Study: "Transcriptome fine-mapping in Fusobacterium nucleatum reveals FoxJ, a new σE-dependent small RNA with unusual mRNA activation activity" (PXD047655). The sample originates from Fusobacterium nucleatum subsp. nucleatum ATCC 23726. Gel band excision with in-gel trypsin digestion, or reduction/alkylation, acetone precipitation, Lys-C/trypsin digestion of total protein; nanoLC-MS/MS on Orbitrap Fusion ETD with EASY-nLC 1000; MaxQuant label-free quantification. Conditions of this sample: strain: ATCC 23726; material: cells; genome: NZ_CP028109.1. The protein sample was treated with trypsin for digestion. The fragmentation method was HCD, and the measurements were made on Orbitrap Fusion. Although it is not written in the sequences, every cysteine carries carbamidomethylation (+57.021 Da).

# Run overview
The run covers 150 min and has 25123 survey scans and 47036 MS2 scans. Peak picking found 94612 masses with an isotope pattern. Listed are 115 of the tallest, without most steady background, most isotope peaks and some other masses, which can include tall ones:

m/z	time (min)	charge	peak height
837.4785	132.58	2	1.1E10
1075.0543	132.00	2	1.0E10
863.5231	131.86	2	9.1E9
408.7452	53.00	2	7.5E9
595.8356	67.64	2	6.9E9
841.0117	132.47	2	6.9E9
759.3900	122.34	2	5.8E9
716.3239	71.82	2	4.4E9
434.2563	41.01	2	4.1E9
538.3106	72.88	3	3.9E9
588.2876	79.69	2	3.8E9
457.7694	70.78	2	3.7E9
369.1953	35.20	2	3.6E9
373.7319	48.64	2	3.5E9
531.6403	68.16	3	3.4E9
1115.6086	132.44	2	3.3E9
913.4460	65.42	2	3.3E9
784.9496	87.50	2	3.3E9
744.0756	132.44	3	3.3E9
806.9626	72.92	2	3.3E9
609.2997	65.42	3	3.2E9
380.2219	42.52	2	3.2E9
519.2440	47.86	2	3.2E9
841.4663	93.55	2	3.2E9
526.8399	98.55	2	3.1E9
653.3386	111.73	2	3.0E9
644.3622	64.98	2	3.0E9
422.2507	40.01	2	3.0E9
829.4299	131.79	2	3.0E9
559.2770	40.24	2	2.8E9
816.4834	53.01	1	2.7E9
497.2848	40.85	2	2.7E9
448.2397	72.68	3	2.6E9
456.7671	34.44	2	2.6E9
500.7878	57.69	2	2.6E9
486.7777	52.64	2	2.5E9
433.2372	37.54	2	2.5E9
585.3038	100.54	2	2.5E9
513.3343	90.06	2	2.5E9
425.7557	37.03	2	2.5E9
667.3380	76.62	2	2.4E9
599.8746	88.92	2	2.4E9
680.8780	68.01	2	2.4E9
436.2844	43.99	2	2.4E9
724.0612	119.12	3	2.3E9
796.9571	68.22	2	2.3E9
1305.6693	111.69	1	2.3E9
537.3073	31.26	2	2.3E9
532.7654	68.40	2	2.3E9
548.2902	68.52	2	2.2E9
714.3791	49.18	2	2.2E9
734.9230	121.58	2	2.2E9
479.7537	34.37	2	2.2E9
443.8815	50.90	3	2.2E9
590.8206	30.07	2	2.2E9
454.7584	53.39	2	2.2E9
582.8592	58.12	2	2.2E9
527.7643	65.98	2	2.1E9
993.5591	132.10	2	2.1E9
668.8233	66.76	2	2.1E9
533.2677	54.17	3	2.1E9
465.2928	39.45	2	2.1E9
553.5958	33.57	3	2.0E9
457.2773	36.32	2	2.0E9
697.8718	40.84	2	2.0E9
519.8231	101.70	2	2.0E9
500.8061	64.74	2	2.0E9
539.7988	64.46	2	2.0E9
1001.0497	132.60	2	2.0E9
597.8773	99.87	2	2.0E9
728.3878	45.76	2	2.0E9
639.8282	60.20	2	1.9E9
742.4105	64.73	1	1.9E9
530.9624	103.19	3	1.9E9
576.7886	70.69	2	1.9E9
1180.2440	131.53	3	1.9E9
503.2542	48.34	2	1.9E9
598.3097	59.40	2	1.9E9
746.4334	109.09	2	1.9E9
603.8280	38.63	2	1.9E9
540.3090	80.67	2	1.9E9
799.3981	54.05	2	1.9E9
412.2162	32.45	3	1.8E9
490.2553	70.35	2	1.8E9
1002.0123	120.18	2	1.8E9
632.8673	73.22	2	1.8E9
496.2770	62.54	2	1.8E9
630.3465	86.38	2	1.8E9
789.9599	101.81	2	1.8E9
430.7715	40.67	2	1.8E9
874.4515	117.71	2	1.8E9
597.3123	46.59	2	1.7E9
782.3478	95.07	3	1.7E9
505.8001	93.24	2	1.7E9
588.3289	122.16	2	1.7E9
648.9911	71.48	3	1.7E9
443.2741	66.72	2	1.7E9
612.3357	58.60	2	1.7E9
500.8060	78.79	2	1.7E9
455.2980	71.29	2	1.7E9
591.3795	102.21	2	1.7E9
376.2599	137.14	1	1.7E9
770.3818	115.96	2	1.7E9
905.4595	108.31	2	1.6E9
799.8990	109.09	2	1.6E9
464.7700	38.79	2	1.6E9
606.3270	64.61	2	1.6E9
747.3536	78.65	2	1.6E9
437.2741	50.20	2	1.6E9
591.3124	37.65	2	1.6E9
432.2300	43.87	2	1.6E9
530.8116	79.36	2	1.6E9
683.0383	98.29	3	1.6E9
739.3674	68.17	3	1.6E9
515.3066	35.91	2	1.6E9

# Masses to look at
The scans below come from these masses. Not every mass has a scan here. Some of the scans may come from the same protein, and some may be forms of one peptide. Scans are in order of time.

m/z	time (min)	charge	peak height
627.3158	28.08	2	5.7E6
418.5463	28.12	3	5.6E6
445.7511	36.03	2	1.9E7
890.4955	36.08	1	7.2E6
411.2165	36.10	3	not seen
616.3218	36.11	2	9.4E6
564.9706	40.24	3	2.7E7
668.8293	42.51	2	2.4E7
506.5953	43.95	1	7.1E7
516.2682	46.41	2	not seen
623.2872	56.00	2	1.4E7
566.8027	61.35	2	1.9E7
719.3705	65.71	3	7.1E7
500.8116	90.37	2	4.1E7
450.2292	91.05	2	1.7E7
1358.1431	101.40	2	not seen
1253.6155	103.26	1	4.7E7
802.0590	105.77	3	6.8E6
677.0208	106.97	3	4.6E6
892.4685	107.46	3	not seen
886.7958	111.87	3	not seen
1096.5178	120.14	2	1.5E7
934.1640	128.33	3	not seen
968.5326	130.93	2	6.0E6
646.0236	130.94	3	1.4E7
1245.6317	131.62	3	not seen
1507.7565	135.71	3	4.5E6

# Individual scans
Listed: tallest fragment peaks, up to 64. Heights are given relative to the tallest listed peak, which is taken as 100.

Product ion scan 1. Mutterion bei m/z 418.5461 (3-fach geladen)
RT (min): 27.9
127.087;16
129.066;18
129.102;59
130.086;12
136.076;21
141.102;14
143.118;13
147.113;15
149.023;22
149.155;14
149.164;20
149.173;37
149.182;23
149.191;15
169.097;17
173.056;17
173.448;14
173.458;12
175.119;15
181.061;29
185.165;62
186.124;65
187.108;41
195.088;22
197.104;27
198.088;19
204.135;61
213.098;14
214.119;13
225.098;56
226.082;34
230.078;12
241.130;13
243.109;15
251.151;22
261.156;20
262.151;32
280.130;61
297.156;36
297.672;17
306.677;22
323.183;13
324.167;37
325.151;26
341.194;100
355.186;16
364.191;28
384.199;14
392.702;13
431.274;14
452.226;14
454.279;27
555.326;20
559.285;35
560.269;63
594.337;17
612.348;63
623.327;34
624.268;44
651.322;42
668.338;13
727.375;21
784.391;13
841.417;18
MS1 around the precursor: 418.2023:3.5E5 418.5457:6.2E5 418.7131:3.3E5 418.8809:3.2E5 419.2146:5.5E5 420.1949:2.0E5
Proposed sequence: QNVAGGN[Deamidated]GTLHGK [0.99]
Source protein: Cupin domain protein (pmi, D5RFS1)
Peak identities: 129.066 -> int AG, 129.102 -> y1-H2O, 130.086 -> y1-NH3, 147.113 -> y1, 173.056 -> int GN[Deamidated], 186.124 -> y2-H2O, 187.108 -> y2-NH3, 195.088 -> int HG, 204.135 -> y2, 214.119 -> int NV, 225.098 -> b2-H2O, 226.082 -> b2-NH3, 230.078 -> int GGN[Deamidated], 243.109 -> b2, 251.151 -> int LH, 297.672 -> y6-H2O^2, 306.677 -> y6^2, 323.183 -> y3-H2O, 324.167 -> b3-H2O, 325.151 -> b3-NH3, 341.194 -> y3, 355.186 -> y7-H2O^2, 364.191 -> y7^2, 392.702 -> y8^2, 452.226 -> b5-H2O, 454.279 -> y4, 555.326 -> y5, 594.337 -> y6-H2O, 612.348 -> y6, 624.268 -> b7-H2O, 727.375 -> y7, 784.391 -> y8, 841.417 -> y9

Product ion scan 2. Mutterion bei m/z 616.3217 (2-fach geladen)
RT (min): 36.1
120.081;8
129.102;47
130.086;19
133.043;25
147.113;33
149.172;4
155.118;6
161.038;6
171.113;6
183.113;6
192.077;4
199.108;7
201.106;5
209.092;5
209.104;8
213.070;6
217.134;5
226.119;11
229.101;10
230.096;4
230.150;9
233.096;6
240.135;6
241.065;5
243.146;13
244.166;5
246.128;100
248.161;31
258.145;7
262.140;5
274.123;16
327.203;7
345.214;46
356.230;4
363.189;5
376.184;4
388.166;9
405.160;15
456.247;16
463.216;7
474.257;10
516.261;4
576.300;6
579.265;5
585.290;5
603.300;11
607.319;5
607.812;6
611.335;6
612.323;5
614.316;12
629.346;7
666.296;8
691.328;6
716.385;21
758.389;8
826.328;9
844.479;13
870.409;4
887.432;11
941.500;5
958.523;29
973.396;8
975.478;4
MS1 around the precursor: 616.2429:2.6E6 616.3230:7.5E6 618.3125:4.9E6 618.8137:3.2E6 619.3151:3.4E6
Proposed sequence: CINKLEEPTK [0.99]
Source protein: ABC transporter, ATP-binding protein (HMPREF0397_1369, D5RDT4)
Peak identities: 129.102 -> y1-H2O, 130.086 -> y1-NH3, 133.043 -> a1, 147.113 -> y1, 171.113 -> int PT-CO, 199.108 -> int PT, 230.150 -> y2-H2O, 243.146 -> int NK, 246.128 -> a2, 248.161 -> y2, 274.123 -> b2, 327.203 -> y3-H2O, 345.214 -> y3, 356.230 -> int INK, 388.166 -> b3, 456.247 -> y4-H2O, 474.257 -> y4, 516.261 -> b4, 585.290 -> y5-H2O, 603.300 -> y5, 607.319 -> p-H2O^2, 607.812 -> p-NH3^2, 611.335 -> b5-H2O, 612.323 -> b5-NH3, 629.346 -> b5, 716.385 -> y6, 758.389 -> b6, 844.479 -> y7, 870.409 -> b7-NH3, 887.432 -> b7, 941.500 -> y8-NH3, 958.523 -> y8
Likely interfering peptide: CPFCSSEDTK (2+), giving 363.189 -> y3, 405.160 -> b3, 579.265 -> y5, 666.296 -> y6, 826.328 -> y7, 973.396 -> y8

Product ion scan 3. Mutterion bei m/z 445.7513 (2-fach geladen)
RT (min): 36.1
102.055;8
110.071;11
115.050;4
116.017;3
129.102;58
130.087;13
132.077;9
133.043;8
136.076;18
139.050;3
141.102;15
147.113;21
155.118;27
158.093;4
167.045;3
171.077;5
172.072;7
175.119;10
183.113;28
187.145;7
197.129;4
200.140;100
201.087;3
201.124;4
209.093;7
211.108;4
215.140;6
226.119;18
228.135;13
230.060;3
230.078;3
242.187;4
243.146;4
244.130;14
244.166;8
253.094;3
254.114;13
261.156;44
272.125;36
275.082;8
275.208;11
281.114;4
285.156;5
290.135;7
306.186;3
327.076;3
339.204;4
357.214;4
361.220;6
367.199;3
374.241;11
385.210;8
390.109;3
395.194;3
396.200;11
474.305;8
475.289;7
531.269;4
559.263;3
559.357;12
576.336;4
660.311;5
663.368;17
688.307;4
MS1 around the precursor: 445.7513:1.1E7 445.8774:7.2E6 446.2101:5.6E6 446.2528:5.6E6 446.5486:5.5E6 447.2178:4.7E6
Proposed sequence: NISTTINK [0.99]
Source protein: ABC transporter, ATP-binding protein (HMPREF0397_1369, D5RDT4)
Peak identities: 129.102 -> y1-H2O, 130.087 -> y1-NH3, 147.113 -> y1, 200.140 -> a2, 211.108 -> b2-NH3, 228.135 -> b2, 243.146 -> y2-H2O, 244.130 -> y2-NH3, 261.156 -> y2, 272.125 -> int STT-H2O, 290.135 -> int STT, 357.214 -> y3-NH3, 374.241 -> y3, 475.289 -> y4, 576.336 -> y5, 663.368 -> y6

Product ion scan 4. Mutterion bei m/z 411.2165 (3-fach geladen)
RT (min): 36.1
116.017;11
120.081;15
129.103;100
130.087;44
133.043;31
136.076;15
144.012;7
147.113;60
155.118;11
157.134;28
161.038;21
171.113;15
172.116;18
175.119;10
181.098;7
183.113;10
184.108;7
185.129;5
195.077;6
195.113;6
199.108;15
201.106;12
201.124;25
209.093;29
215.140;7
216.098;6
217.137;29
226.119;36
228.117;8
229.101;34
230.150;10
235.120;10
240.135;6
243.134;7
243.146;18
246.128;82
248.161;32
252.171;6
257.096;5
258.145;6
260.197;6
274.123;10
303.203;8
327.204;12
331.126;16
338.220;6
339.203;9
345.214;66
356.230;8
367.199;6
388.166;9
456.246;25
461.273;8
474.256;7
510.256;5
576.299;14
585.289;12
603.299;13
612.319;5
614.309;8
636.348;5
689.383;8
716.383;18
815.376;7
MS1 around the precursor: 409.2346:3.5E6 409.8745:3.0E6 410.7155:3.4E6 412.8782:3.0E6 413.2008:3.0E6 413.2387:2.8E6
Same neutral mass as scan 2, in a different charge state and at about the same time. Shared peaks include scan 2's b2, b3, y1, y2, y3, y4, y5 and y6.
Proposed sequence: CINKLEEPTK [0.99]
Source protein: ABC transporter, ATP-binding protein (HMPREF0397_1369, D5RDT4)
Peak identities: 129.103 -> y1-H2O, 130.087 -> y1-NH3, 133.043 -> a1, 147.113 -> y1, 230.150 -> y2-H2O, 246.128 -> a2, 248.161 -> y2, 274.123 -> b2, 327.204 -> y3-H2O, 345.214 -> y3, 356.230 -> int INK, 388.166 -> b3, 456.246 -> y4-H2O, 474.256 -> y4, 585.289 -> y5-H2O, 603.299 -> y5, 612.319 -> b5-NH3, 716.383 -> y6

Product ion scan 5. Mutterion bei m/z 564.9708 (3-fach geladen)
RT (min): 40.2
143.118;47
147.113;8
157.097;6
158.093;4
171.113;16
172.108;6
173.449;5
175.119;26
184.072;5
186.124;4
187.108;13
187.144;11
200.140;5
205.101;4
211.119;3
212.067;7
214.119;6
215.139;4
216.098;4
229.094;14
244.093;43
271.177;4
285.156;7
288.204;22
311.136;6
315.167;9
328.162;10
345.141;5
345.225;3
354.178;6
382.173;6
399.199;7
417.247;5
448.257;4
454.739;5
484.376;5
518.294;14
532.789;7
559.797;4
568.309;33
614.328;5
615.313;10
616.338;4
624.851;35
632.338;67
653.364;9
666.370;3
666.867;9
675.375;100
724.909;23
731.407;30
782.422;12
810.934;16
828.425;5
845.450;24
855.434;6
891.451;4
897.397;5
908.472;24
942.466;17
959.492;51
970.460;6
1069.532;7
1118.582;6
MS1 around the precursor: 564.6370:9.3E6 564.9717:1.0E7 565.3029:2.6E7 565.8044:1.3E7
Proposed sequence: AGDVTIARPNQSHGLR with an M+1 precursor [0.99]
Source protein: Cupin domain protein (pmi, D5RFS1)
Peak identities: 143.118 -> int GL-CO, 158.093 -> y1-NH3, 171.113 -> int GL, 175.119 -> y1, 187.144 -> int TI-CO, 215.139 -> int TI, 216.098 -> a3, 244.093 -> b3, 271.177 -> y2-NH3, 288.204 -> y2, 345.225 -> y3, 454.739 -> y8^2, 532.789 -> y9^2, 559.797 -> y10-NH3^2, 568.309 -> y10^2, 616.338 -> y11-NH3^2, 624.851 -> y11^2, 666.370 -> y12-H2O^2, 666.867 -> y12-NH3^2, 675.375 -> y12^2, 724.909 -> y13^2, 782.422 -> y14^2, 810.934 -> y15^2, 891.451 -> y8-NH3, 908.472 -> y8, 1118.582 -> y10-NH3

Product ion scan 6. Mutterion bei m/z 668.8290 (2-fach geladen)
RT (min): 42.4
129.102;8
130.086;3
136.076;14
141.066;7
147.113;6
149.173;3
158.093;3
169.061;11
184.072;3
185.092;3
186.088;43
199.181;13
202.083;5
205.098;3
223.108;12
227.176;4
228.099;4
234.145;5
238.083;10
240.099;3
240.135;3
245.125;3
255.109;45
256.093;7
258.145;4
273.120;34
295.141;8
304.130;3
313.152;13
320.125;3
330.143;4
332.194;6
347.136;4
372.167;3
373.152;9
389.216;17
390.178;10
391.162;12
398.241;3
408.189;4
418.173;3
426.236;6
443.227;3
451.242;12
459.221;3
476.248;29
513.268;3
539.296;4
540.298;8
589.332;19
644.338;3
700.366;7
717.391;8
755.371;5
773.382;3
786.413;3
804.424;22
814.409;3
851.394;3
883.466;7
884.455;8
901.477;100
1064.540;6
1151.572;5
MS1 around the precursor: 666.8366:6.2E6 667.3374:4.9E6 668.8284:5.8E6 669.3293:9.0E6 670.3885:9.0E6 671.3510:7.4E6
Proposed sequence: ANSYPSQLSGGQK [0.99]
Source protein: ABC transporter, ATP-binding protein (HMPREF0397_1369, D5RDT4)
Peak identities: 129.102 -> y1-H2O, 130.086 -> y1-NH3, 136.076 -> imm(Y), 147.113 -> y1, 158.093 -> a2, 169.061 -> b2-NH3, 184.072 -> int NS-H2O, 185.092 -> int PS, 186.088 -> b2, 202.083 -> int NS, 245.125 -> a3, 255.109 -> b3-H2O, 256.093 -> b3-NH3, 258.145 -> y2-NH3, 273.120 -> b3, 295.141 -> int PSQ-H2O, 313.152 -> int PSQ, 330.143 -> int SGGQ, 332.194 -> y3, 389.216 -> y4, 418.173 -> b4-H2O, 426.236 -> int PSQL, 451.242 -> y9^2, 459.221 -> y5-NH3, 476.248 -> y5, 513.268 -> int PSQLS, 589.332 -> y6, 700.366 -> y7-NH3, 717.391 -> y7, 786.413 -> y8-H2O, 804.424 -> y8, 883.466 -> y9-H2O, 884.455 -> y9-NH3, 901.477 -> y9, 1064.540 -> y10, 1151.572 -> y11

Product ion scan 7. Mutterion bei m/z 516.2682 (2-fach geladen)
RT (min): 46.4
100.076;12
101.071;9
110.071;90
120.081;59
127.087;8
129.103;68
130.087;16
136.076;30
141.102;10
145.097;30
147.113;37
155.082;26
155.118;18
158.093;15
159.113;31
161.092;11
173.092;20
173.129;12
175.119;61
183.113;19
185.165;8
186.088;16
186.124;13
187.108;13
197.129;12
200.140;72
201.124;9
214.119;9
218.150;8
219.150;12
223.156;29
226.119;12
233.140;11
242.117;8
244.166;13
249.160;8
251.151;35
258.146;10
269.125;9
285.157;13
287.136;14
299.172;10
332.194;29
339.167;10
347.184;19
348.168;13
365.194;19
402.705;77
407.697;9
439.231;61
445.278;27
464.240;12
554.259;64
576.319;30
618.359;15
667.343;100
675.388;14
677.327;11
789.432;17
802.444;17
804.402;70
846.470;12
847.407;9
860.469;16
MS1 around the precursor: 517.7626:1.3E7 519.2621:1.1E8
Proposed sequence: NIHLDTYR [0.99]
Source protein: ABC transporter, ATP-binding protein (lmrA, D5RAK7)
Peak identities: 110.071 -> imm(H), 136.076 -> imm(Y), 158.093 -> y1-NH3, 175.119 -> y1, 200.140 -> a2, 223.156 -> int IH-CO, 251.151 -> int IH, 339.167 -> b6-NH3^2, 347.184 -> b3-H2O, 348.168 -> b3-NH3, 365.194 -> b3, 402.705 -> y6^2, 439.231 -> y3, 554.259 -> y4, 667.343 -> y5, 677.327 -> b6-NH3, 804.402 -> y6

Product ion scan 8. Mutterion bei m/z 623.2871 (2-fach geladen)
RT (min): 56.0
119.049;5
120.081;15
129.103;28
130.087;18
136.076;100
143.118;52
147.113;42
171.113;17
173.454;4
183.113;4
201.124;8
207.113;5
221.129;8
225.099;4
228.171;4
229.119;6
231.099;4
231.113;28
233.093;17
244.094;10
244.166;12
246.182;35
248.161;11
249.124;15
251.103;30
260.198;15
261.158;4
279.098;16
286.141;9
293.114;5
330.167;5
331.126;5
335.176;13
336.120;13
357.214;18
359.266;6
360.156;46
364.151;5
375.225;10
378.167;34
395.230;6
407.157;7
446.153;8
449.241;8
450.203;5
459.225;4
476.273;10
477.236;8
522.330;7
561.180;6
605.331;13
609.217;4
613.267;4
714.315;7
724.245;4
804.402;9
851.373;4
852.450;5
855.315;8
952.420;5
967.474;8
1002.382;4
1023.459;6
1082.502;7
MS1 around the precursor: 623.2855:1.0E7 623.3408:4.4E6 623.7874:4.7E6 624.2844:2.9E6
Proposed sequence: YDDSNEYVLK [0.99]
Source protein: ABC transporter, ATP-binding protein (lmrA, D5RAK7)
Peak identities: 129.103 -> y1-H2O, 130.087 -> y1-NH3, 136.076 -> imm(Y), 147.113 -> y1, 251.103 -> a2, 260.198 -> y2, 279.098 -> b2, 331.126 -> int SNE, 359.266 -> y3, 407.157 -> int NEY, 446.153 -> int DSNE, 522.330 -> y4, 724.245 -> b6, 852.450 -> y7, 967.474 -> y8, 1082.502 -> y9

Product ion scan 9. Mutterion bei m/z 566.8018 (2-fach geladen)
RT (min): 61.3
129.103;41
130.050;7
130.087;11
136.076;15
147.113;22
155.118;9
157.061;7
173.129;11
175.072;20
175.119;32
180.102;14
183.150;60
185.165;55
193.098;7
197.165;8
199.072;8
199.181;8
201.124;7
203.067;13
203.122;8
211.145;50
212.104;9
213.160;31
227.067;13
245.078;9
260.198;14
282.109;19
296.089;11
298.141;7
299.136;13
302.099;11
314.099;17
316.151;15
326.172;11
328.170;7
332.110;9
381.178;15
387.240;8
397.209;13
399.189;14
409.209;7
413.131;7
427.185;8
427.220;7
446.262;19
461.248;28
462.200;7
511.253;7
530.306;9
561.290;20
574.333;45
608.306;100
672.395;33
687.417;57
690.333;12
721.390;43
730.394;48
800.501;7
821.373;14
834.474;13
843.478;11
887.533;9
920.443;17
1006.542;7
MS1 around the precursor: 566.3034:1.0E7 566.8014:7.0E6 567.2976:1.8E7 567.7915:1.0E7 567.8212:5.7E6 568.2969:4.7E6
Proposed sequence: IVVMEDGEIK [0.99]
Source protein: ABC transporter, ATP-binding protein (lmrA, D5RAK7) (or a close relative)
Peak identities: 129.103 -> y1-H2O, 130.087 -> y1-NH3, 147.113 -> y1, 185.165 -> a2, 213.160 -> b2, 260.198 -> y2, 446.262 -> y4, 561.290 -> y5, 690.333 -> y6, 821.373 -> y7, 920.443 -> y8
Likely interfering peptide: DSPIIPNSYK (2+), giving 203.067 -> b2, 397.209 -> y3, 511.253 -> y4, 608.306 -> y5, 721.390 -> y6, 834.474 -> y7

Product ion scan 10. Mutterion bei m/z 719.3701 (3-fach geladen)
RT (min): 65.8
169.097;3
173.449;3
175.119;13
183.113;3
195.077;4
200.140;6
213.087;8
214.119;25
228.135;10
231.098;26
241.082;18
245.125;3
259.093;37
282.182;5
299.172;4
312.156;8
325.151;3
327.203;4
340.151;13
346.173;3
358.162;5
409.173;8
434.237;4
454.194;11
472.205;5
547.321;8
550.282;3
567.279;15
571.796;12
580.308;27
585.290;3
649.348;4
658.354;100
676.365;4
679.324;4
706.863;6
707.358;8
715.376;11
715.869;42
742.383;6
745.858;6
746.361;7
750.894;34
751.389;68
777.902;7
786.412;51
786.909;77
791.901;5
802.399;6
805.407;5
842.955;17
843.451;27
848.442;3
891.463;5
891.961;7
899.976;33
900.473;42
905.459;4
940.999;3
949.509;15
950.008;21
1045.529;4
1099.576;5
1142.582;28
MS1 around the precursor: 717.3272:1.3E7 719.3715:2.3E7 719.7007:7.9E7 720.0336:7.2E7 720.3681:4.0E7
Proposed sequence: not identified

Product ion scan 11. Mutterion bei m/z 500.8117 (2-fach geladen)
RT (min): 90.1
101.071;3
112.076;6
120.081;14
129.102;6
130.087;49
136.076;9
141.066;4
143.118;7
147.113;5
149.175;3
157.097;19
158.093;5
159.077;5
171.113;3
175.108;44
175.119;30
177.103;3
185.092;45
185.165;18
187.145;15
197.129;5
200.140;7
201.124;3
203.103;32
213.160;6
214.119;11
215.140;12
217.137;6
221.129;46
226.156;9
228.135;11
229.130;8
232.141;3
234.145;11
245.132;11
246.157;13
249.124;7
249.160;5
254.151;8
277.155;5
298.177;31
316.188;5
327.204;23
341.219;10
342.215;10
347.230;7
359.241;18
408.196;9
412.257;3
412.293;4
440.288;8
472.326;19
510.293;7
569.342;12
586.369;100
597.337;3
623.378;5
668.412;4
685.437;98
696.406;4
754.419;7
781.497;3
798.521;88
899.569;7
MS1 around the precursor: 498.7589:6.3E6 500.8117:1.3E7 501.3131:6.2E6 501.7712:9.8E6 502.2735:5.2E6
Proposed sequence: TTLVNLLAR [0.99]
Source protein: ABC transporter, ATP-binding protein (lmrA, D5RAK7)
Peak identities: 158.093 -> y1-NH3, 175.108 -> a2, 175.119 -> y1, 185.092 -> b2-H2O, 185.165 -> int LV-CO, 187.145 -> int TL-CO, 197.129 -> int TL-H2O, 200.140 -> int NL-CO, 203.103 -> b2, 213.160 -> int LV, 214.119 -> int VN, 215.140 -> int TL, 228.135 -> int NL, 229.130 -> y2-NH3, 246.157 -> y2, 298.177 -> b3-H2O, 316.188 -> b3, 327.204 -> int LVN, 341.219 -> int NLL, 342.215 -> y3-NH3, 359.241 -> y3, 412.257 -> int NLLA, 440.288 -> int LVNL, 472.326 -> y4, 569.342 -> y5-NH3, 586.369 -> y5, 668.412 -> y6-NH3, 685.437 -> y6, 781.497 -> y7-NH3, 798.521 -> y7, 899.569 -> y8

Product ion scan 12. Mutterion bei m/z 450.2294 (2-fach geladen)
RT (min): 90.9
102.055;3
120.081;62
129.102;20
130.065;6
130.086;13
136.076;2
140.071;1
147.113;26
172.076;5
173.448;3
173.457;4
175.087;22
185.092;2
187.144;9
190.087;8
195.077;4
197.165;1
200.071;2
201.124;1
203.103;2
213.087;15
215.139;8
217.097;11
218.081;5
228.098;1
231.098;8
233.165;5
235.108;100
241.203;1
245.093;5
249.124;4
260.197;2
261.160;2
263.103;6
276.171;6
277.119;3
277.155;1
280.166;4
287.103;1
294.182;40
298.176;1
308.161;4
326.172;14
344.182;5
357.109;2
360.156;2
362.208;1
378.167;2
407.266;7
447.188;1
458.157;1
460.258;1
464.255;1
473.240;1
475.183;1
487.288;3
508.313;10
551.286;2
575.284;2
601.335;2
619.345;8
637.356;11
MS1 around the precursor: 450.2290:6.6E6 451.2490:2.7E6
Proposed sequence: DFETLFK [0.99]
Source protein: Glycosyltransferase, group 1 family protein (HMPREF0397_0424, D5RB39)
Peak identities: 102.055 -> imm(E), 120.081 -> imm(F), 129.102 -> y1-H2O, 130.086 -> y1-NH3, 147.113 -> y1, 187.144 -> int TL-CO, 203.103 -> int ET-CO, 213.087 -> int ET-H2O, 215.139 -> int TL, 231.098 -> int ET, 233.165 -> int LF-CO, 235.108 -> a2, 245.093 -> b2-H2O, 249.124 -> int FE-CO, 261.160 -> int LF, 263.103 -> b2, 276.171 -> y2-H2O, 277.119 -> int FE, 277.155 -> y2-NH3, 294.182 -> y2, 326.172 -> int ETL-H2O, 344.182 -> int ETL, 360.156 -> int FET-H2O, 362.208 -> int TLF, 378.167 -> int FET, 407.266 -> y3, 475.183 -> b4-H2O, 508.313 -> y4, 619.345 -> y5-H2O, 637.356 -> y5

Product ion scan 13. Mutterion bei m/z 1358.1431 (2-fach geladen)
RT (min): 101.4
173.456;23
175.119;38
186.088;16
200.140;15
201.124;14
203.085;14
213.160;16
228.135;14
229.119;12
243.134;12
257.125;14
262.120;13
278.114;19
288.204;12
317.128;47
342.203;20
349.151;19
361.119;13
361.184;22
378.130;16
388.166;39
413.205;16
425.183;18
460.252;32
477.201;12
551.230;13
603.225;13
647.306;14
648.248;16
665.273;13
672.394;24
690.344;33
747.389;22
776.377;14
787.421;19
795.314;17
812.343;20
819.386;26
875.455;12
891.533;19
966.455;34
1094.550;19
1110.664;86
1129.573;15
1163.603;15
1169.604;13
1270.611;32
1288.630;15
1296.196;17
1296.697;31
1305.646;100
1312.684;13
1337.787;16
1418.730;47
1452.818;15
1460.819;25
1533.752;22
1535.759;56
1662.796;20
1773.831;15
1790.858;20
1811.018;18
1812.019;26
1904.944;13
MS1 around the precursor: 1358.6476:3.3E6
Proposed sequence: MANAYNFIQEDLPNKFETEVGER [0.99]
Source protein: ABC transporter, ATP-binding protein (lmrA, D5RAK7)
Peak identities: 175.119 -> y1, 186.088 -> int AN, 201.124 -> int DL-CO, 203.085 -> b2, 229.119 -> int DL, 257.125 -> int ANA, 262.120 -> int NF, 278.114 -> int YN, 317.128 -> b3, 349.151 -> int NAY, 361.184 -> y3, 388.166 -> b4, 425.183 -> int YNF, 460.252 -> y4, 551.230 -> b5, 648.248 -> b6-NH3, 665.273 -> b6, 690.344 -> y6, 795.314 -> b7-NH3, 812.343 -> b7, 819.386 -> y7, 966.455 -> y8, 1094.550 -> y9, 1288.630 -> y11-NH3, 1305.646 -> y11, 1418.730 -> y12, 1533.752 -> y13, 1662.796 -> y14, 1773.831 -> y15-NH3, 1790.858 -> y15

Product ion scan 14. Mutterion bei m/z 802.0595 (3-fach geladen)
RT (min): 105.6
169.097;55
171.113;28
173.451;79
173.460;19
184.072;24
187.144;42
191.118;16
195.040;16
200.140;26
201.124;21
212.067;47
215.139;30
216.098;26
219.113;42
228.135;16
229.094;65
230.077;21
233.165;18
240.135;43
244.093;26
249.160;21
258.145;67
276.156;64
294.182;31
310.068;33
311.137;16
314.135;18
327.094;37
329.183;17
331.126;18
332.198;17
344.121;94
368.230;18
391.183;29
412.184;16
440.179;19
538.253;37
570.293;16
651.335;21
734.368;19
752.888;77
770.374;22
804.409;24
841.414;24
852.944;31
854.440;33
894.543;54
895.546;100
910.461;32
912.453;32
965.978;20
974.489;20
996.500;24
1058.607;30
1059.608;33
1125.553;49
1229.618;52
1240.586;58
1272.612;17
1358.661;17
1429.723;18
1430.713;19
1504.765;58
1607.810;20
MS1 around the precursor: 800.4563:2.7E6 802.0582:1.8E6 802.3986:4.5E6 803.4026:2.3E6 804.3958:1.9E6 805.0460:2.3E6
Proposed sequence: NNDLQDSLPSADRVVEIFDEK [0.99]
Source protein: ABC transporter, ATP-binding protein (lmrA, D5RAK7)
Peak identities: 212.067 -> b2-NH3, 229.094 -> b2, 258.145 -> y2-H2O, 276.156 -> y2, 327.094 -> b3-NH3, 331.126 -> int QDS, 344.121 -> b3, 391.183 -> y3, 440.179 -> b4-NH3, 538.253 -> y4, 651.335 -> y5, 752.888 -> y13^2, 852.944 -> y15^2, 910.461 -> y16^2, 965.978 -> y17-NH3^2, 974.489 -> y17^2, 1504.765 -> y13

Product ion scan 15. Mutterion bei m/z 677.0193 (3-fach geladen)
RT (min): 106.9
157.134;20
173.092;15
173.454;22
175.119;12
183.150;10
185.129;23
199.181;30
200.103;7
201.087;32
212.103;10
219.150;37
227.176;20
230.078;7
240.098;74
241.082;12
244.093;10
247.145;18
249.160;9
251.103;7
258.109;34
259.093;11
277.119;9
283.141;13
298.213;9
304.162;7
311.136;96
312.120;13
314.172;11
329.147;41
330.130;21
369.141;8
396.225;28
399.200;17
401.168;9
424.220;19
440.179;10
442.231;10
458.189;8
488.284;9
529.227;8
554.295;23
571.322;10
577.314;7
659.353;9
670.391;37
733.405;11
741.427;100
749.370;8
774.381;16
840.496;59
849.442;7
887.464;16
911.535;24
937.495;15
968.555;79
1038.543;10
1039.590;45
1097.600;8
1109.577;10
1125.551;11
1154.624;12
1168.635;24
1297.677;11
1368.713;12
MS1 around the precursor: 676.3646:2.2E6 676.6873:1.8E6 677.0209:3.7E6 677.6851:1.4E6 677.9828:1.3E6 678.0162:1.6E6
Proposed sequence: no confident match
A peptide near this m/z would explain some peaks: FVVNGEETGPILDFIHDK (3+), giving 247.145 -> b2, 399.200 -> y3, 659.353 -> y5, 774.381 -> y6, 887.464 -> y7, 1097.600 -> y9, 1154.624 -> y10

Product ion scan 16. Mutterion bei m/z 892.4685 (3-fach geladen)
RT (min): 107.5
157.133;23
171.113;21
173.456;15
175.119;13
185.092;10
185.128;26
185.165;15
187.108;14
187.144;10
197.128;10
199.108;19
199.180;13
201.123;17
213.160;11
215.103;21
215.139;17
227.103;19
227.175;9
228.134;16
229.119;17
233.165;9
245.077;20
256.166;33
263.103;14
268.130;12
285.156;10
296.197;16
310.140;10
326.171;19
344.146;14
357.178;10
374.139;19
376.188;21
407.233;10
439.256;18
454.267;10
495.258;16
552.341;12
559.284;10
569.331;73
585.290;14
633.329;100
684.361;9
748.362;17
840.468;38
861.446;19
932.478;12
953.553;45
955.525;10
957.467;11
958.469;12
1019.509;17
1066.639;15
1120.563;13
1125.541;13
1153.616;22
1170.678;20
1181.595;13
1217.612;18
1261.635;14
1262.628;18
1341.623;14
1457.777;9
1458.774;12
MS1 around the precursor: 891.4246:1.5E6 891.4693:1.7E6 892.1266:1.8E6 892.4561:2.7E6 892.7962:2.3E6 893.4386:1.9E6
Proposed sequence: ALAMKPEVILFDEPTSALDPEM[Oxidation]IK with an M+1 precursor [0.99]
Source protein: ABC transporter, ATP-binding protein (HMPREF0397_1369, D5RDT4)
Peak identities: 157.133 -> a2, 185.128 -> b2, 256.166 -> b3, 326.171 -> int PEV, 357.178 -> int PTSA, 374.139 -> int PEM[Oxidation], 376.188 -> int LFD, 407.233 -> y3, 439.256 -> int PEVI, 454.267 -> int KPEV, 552.341 -> int PEVIL, 569.331 -> y5-CH4SO, 585.290 -> int PTSALD, 633.329 -> y5, 684.361 -> y6-CH4SO, 748.362 -> y6, 840.468 -> b8, 861.446 -> y7, 932.478 -> y8, 953.553 -> b9, 1019.509 -> y9, 1066.639 -> b10, 1120.563 -> y10, 1153.616 -> y11-CH4SO, 1217.612 -> y11, 1457.777 -> b13, 1458.774 -> b13 isotope

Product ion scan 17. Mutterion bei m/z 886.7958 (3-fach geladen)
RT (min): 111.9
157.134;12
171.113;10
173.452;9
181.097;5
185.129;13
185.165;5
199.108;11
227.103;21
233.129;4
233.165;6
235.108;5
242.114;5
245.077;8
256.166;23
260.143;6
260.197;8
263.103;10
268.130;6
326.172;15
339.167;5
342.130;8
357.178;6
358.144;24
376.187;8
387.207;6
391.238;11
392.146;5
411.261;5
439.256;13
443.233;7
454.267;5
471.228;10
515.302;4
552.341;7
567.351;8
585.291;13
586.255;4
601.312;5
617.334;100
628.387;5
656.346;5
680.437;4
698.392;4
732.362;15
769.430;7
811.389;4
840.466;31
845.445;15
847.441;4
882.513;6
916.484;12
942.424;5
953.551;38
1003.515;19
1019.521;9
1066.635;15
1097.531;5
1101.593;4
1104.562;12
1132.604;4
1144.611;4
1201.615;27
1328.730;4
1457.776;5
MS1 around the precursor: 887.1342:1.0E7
Proposed sequence: ALAMKPEVILFDEPTSALDPEMIK [0.99]
Source protein: ABC transporter, ATP-binding protein (HMPREF0397_1369, D5RDT4)
Peak identities: 157.134 -> a2, 171.113 -> int PT-CO, 181.097 -> int PT-H2O, 185.129 -> b2, 199.108 -> int PT, 227.103 -> int PE, 235.108 -> int FD-CO, 245.077 -> int DE, 256.166 -> b3, 260.143 -> int MK, 260.197 -> y2, 263.103 -> int FD, 326.172 -> int PEV, 342.130 -> int DEP, 357.178 -> int PTSA, 358.144 -> int PEM, 376.187 -> int LFD, 387.207 -> b4, 391.238 -> y3, 392.146 -> int FDE, 439.256 -> int PEVI, 454.267 -> int KPEV, 471.228 -> int PEMI, 515.302 -> b5, 552.341 -> int PEVIL, 585.291 -> int PTSALD, 601.312 -> y11^2, 617.334 -> y5, 732.362 -> y6, 840.466 -> b8, 845.445 -> y7, 916.484 -> y8, 953.551 -> b9, 1003.515 -> y9, 1066.635 -> b10, 1104.562 -> y10, 1201.615 -> y11, 1328.730 -> b12, 1457.776 -> b13

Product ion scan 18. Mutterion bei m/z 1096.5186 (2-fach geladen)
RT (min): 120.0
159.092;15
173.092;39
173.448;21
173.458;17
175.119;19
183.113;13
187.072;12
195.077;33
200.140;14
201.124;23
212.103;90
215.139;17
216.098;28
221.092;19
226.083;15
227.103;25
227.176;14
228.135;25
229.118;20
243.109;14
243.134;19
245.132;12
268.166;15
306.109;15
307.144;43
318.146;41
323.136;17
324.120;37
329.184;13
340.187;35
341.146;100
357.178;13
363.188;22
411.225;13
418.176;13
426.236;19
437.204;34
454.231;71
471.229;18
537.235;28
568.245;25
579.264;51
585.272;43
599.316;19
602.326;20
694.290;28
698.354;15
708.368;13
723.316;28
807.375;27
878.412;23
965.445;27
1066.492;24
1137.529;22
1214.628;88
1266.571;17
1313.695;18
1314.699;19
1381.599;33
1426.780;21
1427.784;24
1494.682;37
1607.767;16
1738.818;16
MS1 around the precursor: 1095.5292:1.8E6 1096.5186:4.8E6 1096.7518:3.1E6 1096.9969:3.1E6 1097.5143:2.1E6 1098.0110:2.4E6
Proposed sequence: NPEIMILDEATSALDSESEK [0.99]
Source protein: ABC transporter, ATP-binding protein (lmrA, D5RAK7)
Peak identities: 173.092 -> int AT, 195.077 -> b2-NH3, 201.124 -> int LD-CO, 212.103 -> b2, 215.139 -> int EI-CO, 227.103 -> int PE, 227.176 -> int IL, 229.118 -> int LD, 243.134 -> int EI, 245.132 -> int IM, 323.136 -> b3-H2O, 324.120 -> b3-NH3, 340.187 -> int PEI, 341.146 -> b3, 363.188 -> y3, 426.236 -> a4, 437.204 -> b4-NH3, 454.231 -> b4, 471.229 -> int PEIM, 568.245 -> b5-NH3, 579.264 -> y5, 585.272 -> b5, 694.290 -> y6, 698.354 -> b6, 807.375 -> y7, 878.412 -> y8, 965.445 -> y9, 1066.492 -> y10, 1137.529 -> y11, 1266.571 -> y12, 1381.599 -> y13, 1494.682 -> y14, 1607.767 -> y15, 1738.818 -> y16

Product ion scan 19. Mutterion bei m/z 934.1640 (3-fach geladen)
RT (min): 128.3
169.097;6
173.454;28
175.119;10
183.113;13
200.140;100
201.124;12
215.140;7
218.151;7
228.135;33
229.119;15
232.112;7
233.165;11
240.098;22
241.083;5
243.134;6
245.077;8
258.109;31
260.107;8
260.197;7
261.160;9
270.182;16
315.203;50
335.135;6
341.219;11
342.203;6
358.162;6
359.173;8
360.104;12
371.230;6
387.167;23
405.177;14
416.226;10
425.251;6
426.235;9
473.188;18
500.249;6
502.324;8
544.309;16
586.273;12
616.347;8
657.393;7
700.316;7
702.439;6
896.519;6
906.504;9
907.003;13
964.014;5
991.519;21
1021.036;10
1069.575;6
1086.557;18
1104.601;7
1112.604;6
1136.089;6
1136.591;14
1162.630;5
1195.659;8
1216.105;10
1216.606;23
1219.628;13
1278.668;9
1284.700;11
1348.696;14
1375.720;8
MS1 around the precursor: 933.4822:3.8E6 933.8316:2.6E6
Proposed sequence: NILDEDILKLEQGVDIGNYITQPAK with an M+1 precursor [0.80]; alternatively N[Deamidated]ILDEDILKLEQGVDIGNYITQPAK [0.05]; alternatively another sequence or form [0.15]
Source protein: Pseudouridine synthase (rsuA, D5RBM4)
Peak identities for the first candidate: 200.140 -> a2, 201.124 -> y2-NH3, 218.151 -> y2, 228.135 -> b2, 315.203 -> y3, 335.135 -> int GNY, 341.219 -> b3, 342.203 -> int ILD, 358.162 -> int LDE, 360.104 -> int DED, 371.230 -> int KLE, 425.251 -> y4-H2O, 426.235 -> y4-NH3, 473.188 -> int LDED, 544.309 -> y5, 657.393 -> y6, 700.316 -> b6, 991.519 -> y9, 1104.601 -> y10, 1219.628 -> y11, 1375.720 -> y13

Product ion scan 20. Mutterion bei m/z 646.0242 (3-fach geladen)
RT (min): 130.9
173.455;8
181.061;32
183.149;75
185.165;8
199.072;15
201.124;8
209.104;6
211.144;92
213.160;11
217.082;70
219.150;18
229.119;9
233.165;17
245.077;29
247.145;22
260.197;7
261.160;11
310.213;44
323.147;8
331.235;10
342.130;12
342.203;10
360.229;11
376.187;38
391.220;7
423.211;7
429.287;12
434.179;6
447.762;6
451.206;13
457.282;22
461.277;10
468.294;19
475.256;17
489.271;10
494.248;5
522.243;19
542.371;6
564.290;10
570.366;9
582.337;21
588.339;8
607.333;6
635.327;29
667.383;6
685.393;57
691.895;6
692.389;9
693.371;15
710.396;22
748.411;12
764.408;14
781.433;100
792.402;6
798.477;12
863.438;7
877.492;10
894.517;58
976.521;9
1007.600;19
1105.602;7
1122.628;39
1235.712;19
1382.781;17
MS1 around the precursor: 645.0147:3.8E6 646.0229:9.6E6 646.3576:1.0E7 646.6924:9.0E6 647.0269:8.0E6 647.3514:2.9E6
Proposed sequence: DEPLVFLDIIAQNHALK [0.99]
Source protein: Cupin domain protein (pmi, D5RFS1)
Peak identities: 183.149 -> int PL-CO, 185.165 -> int LV-CO, 201.124 -> int LD-CO, 209.104 -> int HA, 211.144 -> int PL, 213.160 -> int LV, 217.082 -> a2, 219.150 -> int VF-CO, 229.119 -> int LD, 233.165 -> int FL-CO, 245.077 -> b2, 247.145 -> int VF, 260.197 -> y2, 261.160 -> int FL, 310.213 -> int PLV, 323.147 -> int NHA, 331.235 -> y3, 342.130 -> b3, 342.203 -> int LDI, 360.229 -> int LVF, 376.187 -> int FLD, 391.220 -> y7^2, 447.762 -> y8^2, 451.206 -> int AQNH, 457.282 -> int PLVF, 468.294 -> y4, 475.256 -> int VFLD, 489.271 -> int FLDI, 570.366 -> int PLVFL, 582.337 -> y5, 685.393 -> int PLVFLD, 691.895 -> y12^2, 693.371 -> y6-NH3, 710.396 -> y6, 764.408 -> y7-NH3, 781.433 -> y7, 877.492 -> y8-NH3, 894.517 -> y8, 1007.600 -> y9, 1105.602 -> y10-NH3, 1122.628 -> y10, 1235.712 -> y11, 1382.781 -> y12

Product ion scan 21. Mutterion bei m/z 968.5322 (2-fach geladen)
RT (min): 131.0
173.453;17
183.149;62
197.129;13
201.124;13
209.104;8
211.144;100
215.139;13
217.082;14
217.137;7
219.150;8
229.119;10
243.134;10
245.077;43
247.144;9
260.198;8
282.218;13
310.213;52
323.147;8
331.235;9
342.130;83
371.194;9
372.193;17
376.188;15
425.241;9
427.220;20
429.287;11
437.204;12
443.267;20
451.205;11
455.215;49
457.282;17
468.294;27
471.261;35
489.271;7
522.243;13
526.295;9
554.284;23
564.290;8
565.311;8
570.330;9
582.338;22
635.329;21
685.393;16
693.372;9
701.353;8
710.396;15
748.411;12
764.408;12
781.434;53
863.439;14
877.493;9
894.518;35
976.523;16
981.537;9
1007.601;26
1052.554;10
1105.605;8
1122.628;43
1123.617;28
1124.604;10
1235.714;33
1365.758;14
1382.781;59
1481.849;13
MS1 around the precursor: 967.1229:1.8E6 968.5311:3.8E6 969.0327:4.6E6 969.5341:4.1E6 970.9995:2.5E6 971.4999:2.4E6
Same neutral mass as scan 20, at another charge and at about the same time. Recurring here: scan 20's y5, y6, y7, y8, y9, y10, y11 and y12.
Proposed sequence: DEPLVFLDIIAQNHALK [0.99]
Source protein: Cupin domain protein (pmi, D5RFS1)
Peak identities: 183.149 -> int PL-CO, 201.124 -> int LD-CO, 209.104 -> int HA, 211.144 -> int PL, 217.082 -> a2, 219.150 -> int VF-CO, 229.119 -> int LD, 245.077 -> b2, 247.144 -> int VF, 260.198 -> y2, 310.213 -> int PLV, 323.147 -> int NHA, 331.235 -> y3, 342.130 -> b3, 376.188 -> int FLD, 427.220 -> a4, 437.204 -> b4-H2O, 451.205 -> int AQNH, 455.215 -> b4, 457.282 -> int PLVF, 468.294 -> y4, 489.271 -> int FLDI, 554.284 -> b5, 565.311 -> y5-NH3, 582.338 -> y5, 685.393 -> int PLVFLD, 693.372 -> y6-NH3, 701.353 -> b6, 710.396 -> y6, 764.408 -> y7-NH3, 781.434 -> y7, 877.493 -> y8-NH3, 894.518 -> y8, 1007.601 -> y9, 1105.605 -> y10-NH3, 1122.628 -> y10, 1235.714 -> y11, 1365.758 -> y12-NH3, 1382.781 -> y12, 1481.849 -> y13

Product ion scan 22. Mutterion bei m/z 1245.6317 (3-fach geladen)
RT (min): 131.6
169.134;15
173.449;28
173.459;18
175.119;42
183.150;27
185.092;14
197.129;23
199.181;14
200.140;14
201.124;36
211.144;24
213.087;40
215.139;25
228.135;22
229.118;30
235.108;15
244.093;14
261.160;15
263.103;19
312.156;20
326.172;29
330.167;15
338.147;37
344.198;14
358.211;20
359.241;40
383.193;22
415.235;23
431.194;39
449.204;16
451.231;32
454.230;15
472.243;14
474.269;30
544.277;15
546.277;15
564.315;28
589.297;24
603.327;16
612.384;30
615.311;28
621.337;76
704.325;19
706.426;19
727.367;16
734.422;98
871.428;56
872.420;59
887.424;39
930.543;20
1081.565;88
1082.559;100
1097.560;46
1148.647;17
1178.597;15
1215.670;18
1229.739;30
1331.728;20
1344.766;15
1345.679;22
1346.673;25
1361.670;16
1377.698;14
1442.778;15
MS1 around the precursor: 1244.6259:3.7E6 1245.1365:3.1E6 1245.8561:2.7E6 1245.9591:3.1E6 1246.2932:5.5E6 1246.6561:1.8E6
Proposed sequence: not identified

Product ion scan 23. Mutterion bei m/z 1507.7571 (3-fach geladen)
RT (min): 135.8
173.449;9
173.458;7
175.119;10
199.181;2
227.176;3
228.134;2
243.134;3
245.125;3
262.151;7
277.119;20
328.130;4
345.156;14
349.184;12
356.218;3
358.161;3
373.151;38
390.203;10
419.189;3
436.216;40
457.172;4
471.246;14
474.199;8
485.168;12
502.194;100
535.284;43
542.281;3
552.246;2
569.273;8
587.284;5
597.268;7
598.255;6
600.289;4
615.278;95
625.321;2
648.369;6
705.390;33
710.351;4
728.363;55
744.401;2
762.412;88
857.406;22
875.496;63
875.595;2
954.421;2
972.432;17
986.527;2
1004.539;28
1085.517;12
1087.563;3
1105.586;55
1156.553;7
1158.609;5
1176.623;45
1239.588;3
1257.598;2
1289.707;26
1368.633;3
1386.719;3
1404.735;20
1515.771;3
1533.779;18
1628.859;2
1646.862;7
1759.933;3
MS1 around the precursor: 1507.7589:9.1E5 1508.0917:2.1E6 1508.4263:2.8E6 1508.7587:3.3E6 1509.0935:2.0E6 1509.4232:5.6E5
Proposed sequence: none found

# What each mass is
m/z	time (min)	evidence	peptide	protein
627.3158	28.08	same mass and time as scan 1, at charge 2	QNVAGGN[Deamidated]GTLHGK	pmi
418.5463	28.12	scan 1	QNVAGGN[Deamidated]GTLHGK	pmi
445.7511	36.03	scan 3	NISTTINK	ABC transporter, ATP-binding protein (D5RDT4)
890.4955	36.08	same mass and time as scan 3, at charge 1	NISTTINK	ABC transporter, ATP-binding protein (D5RDT4)
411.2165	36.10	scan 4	CINKLEEPTK	ABC transporter, ATP-binding protein (D5RDT4)
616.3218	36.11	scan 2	CINKLEEPTK	ABC transporter, ATP-binding protein (D5RDT4)
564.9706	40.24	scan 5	AGDVTIARPNQSHGLR with an M+1 precursor	pmi
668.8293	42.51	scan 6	ANSYPSQLSGGQK	ABC transporter, ATP-binding protein (D5RDT4)
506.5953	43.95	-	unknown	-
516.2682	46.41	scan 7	NIHLDTYR	lmrA
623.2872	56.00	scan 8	YDDSNEYVLK	lmrA
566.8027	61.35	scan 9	IVVMEDGEIK	lmrA (or a close relative)
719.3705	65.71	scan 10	unknown	-
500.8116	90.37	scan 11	TTLVNLLAR	lmrA
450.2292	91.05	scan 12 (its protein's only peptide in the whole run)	DFETLFK	Glycosyltransferase, group 1 family protein (D5RB39) (rests on one peptide)
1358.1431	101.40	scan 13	MANAYNFIQEDLPNKFETEVGER	lmrA
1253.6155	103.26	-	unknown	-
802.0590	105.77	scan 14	NNDLQDSLPSADRVVEIFDEK	lmrA
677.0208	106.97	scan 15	unknown	-
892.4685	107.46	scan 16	ALAMKPEVILFDEPTSALDPEM[Oxidation]IK with an M+1 precursor	ABC transporter, ATP-binding protein (D5RDT4)
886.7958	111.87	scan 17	ALAMKPEVILFDEPTSALDPEMIK	ABC transporter, ATP-binding protein (D5RDT4)
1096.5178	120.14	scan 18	NPEIMILDEATSALDSESEK	lmrA
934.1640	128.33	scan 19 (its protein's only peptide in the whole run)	NILDEDILKLEQGVDIGNYITQPAK with an M+1 precursor (uncertain)	rsuA (rests on one peptide)
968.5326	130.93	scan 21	DEPLVFLDIIAQNHALK	pmi
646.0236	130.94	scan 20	DEPLVFLDIIAQNHALK	pmi
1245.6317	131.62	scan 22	unknown	-
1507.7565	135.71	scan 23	unknown	-

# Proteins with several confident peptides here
- Scans 1, 5, 20 and 21: 3 peptides of Cupin domain protein (pmi, D5RFS1). These scans cover residues 44-56, 117-132 and 136-152 of its 155 residues.
- Scans 2, 3, 4, 6, 16 and 17: 4 peptides of ABC transporter, ATP-binding protein (HMPREF0397_1369, D5RDT4). These scans cover residues 19-26, 46-55, 130-142 and 150-173 of its 242 residues.
- Scans 7, 8, 9, 11, 13, 14 and 18: 7 peptides of ABC transporter, ATP-binding protein (lmrA, D5RAK7). These scans cover residues 303-323, 351-360, 383-391, 409-416, 454-476, 497-516 and 547-556 of its 583 residues. 1 of the peptides could also come from a close relative.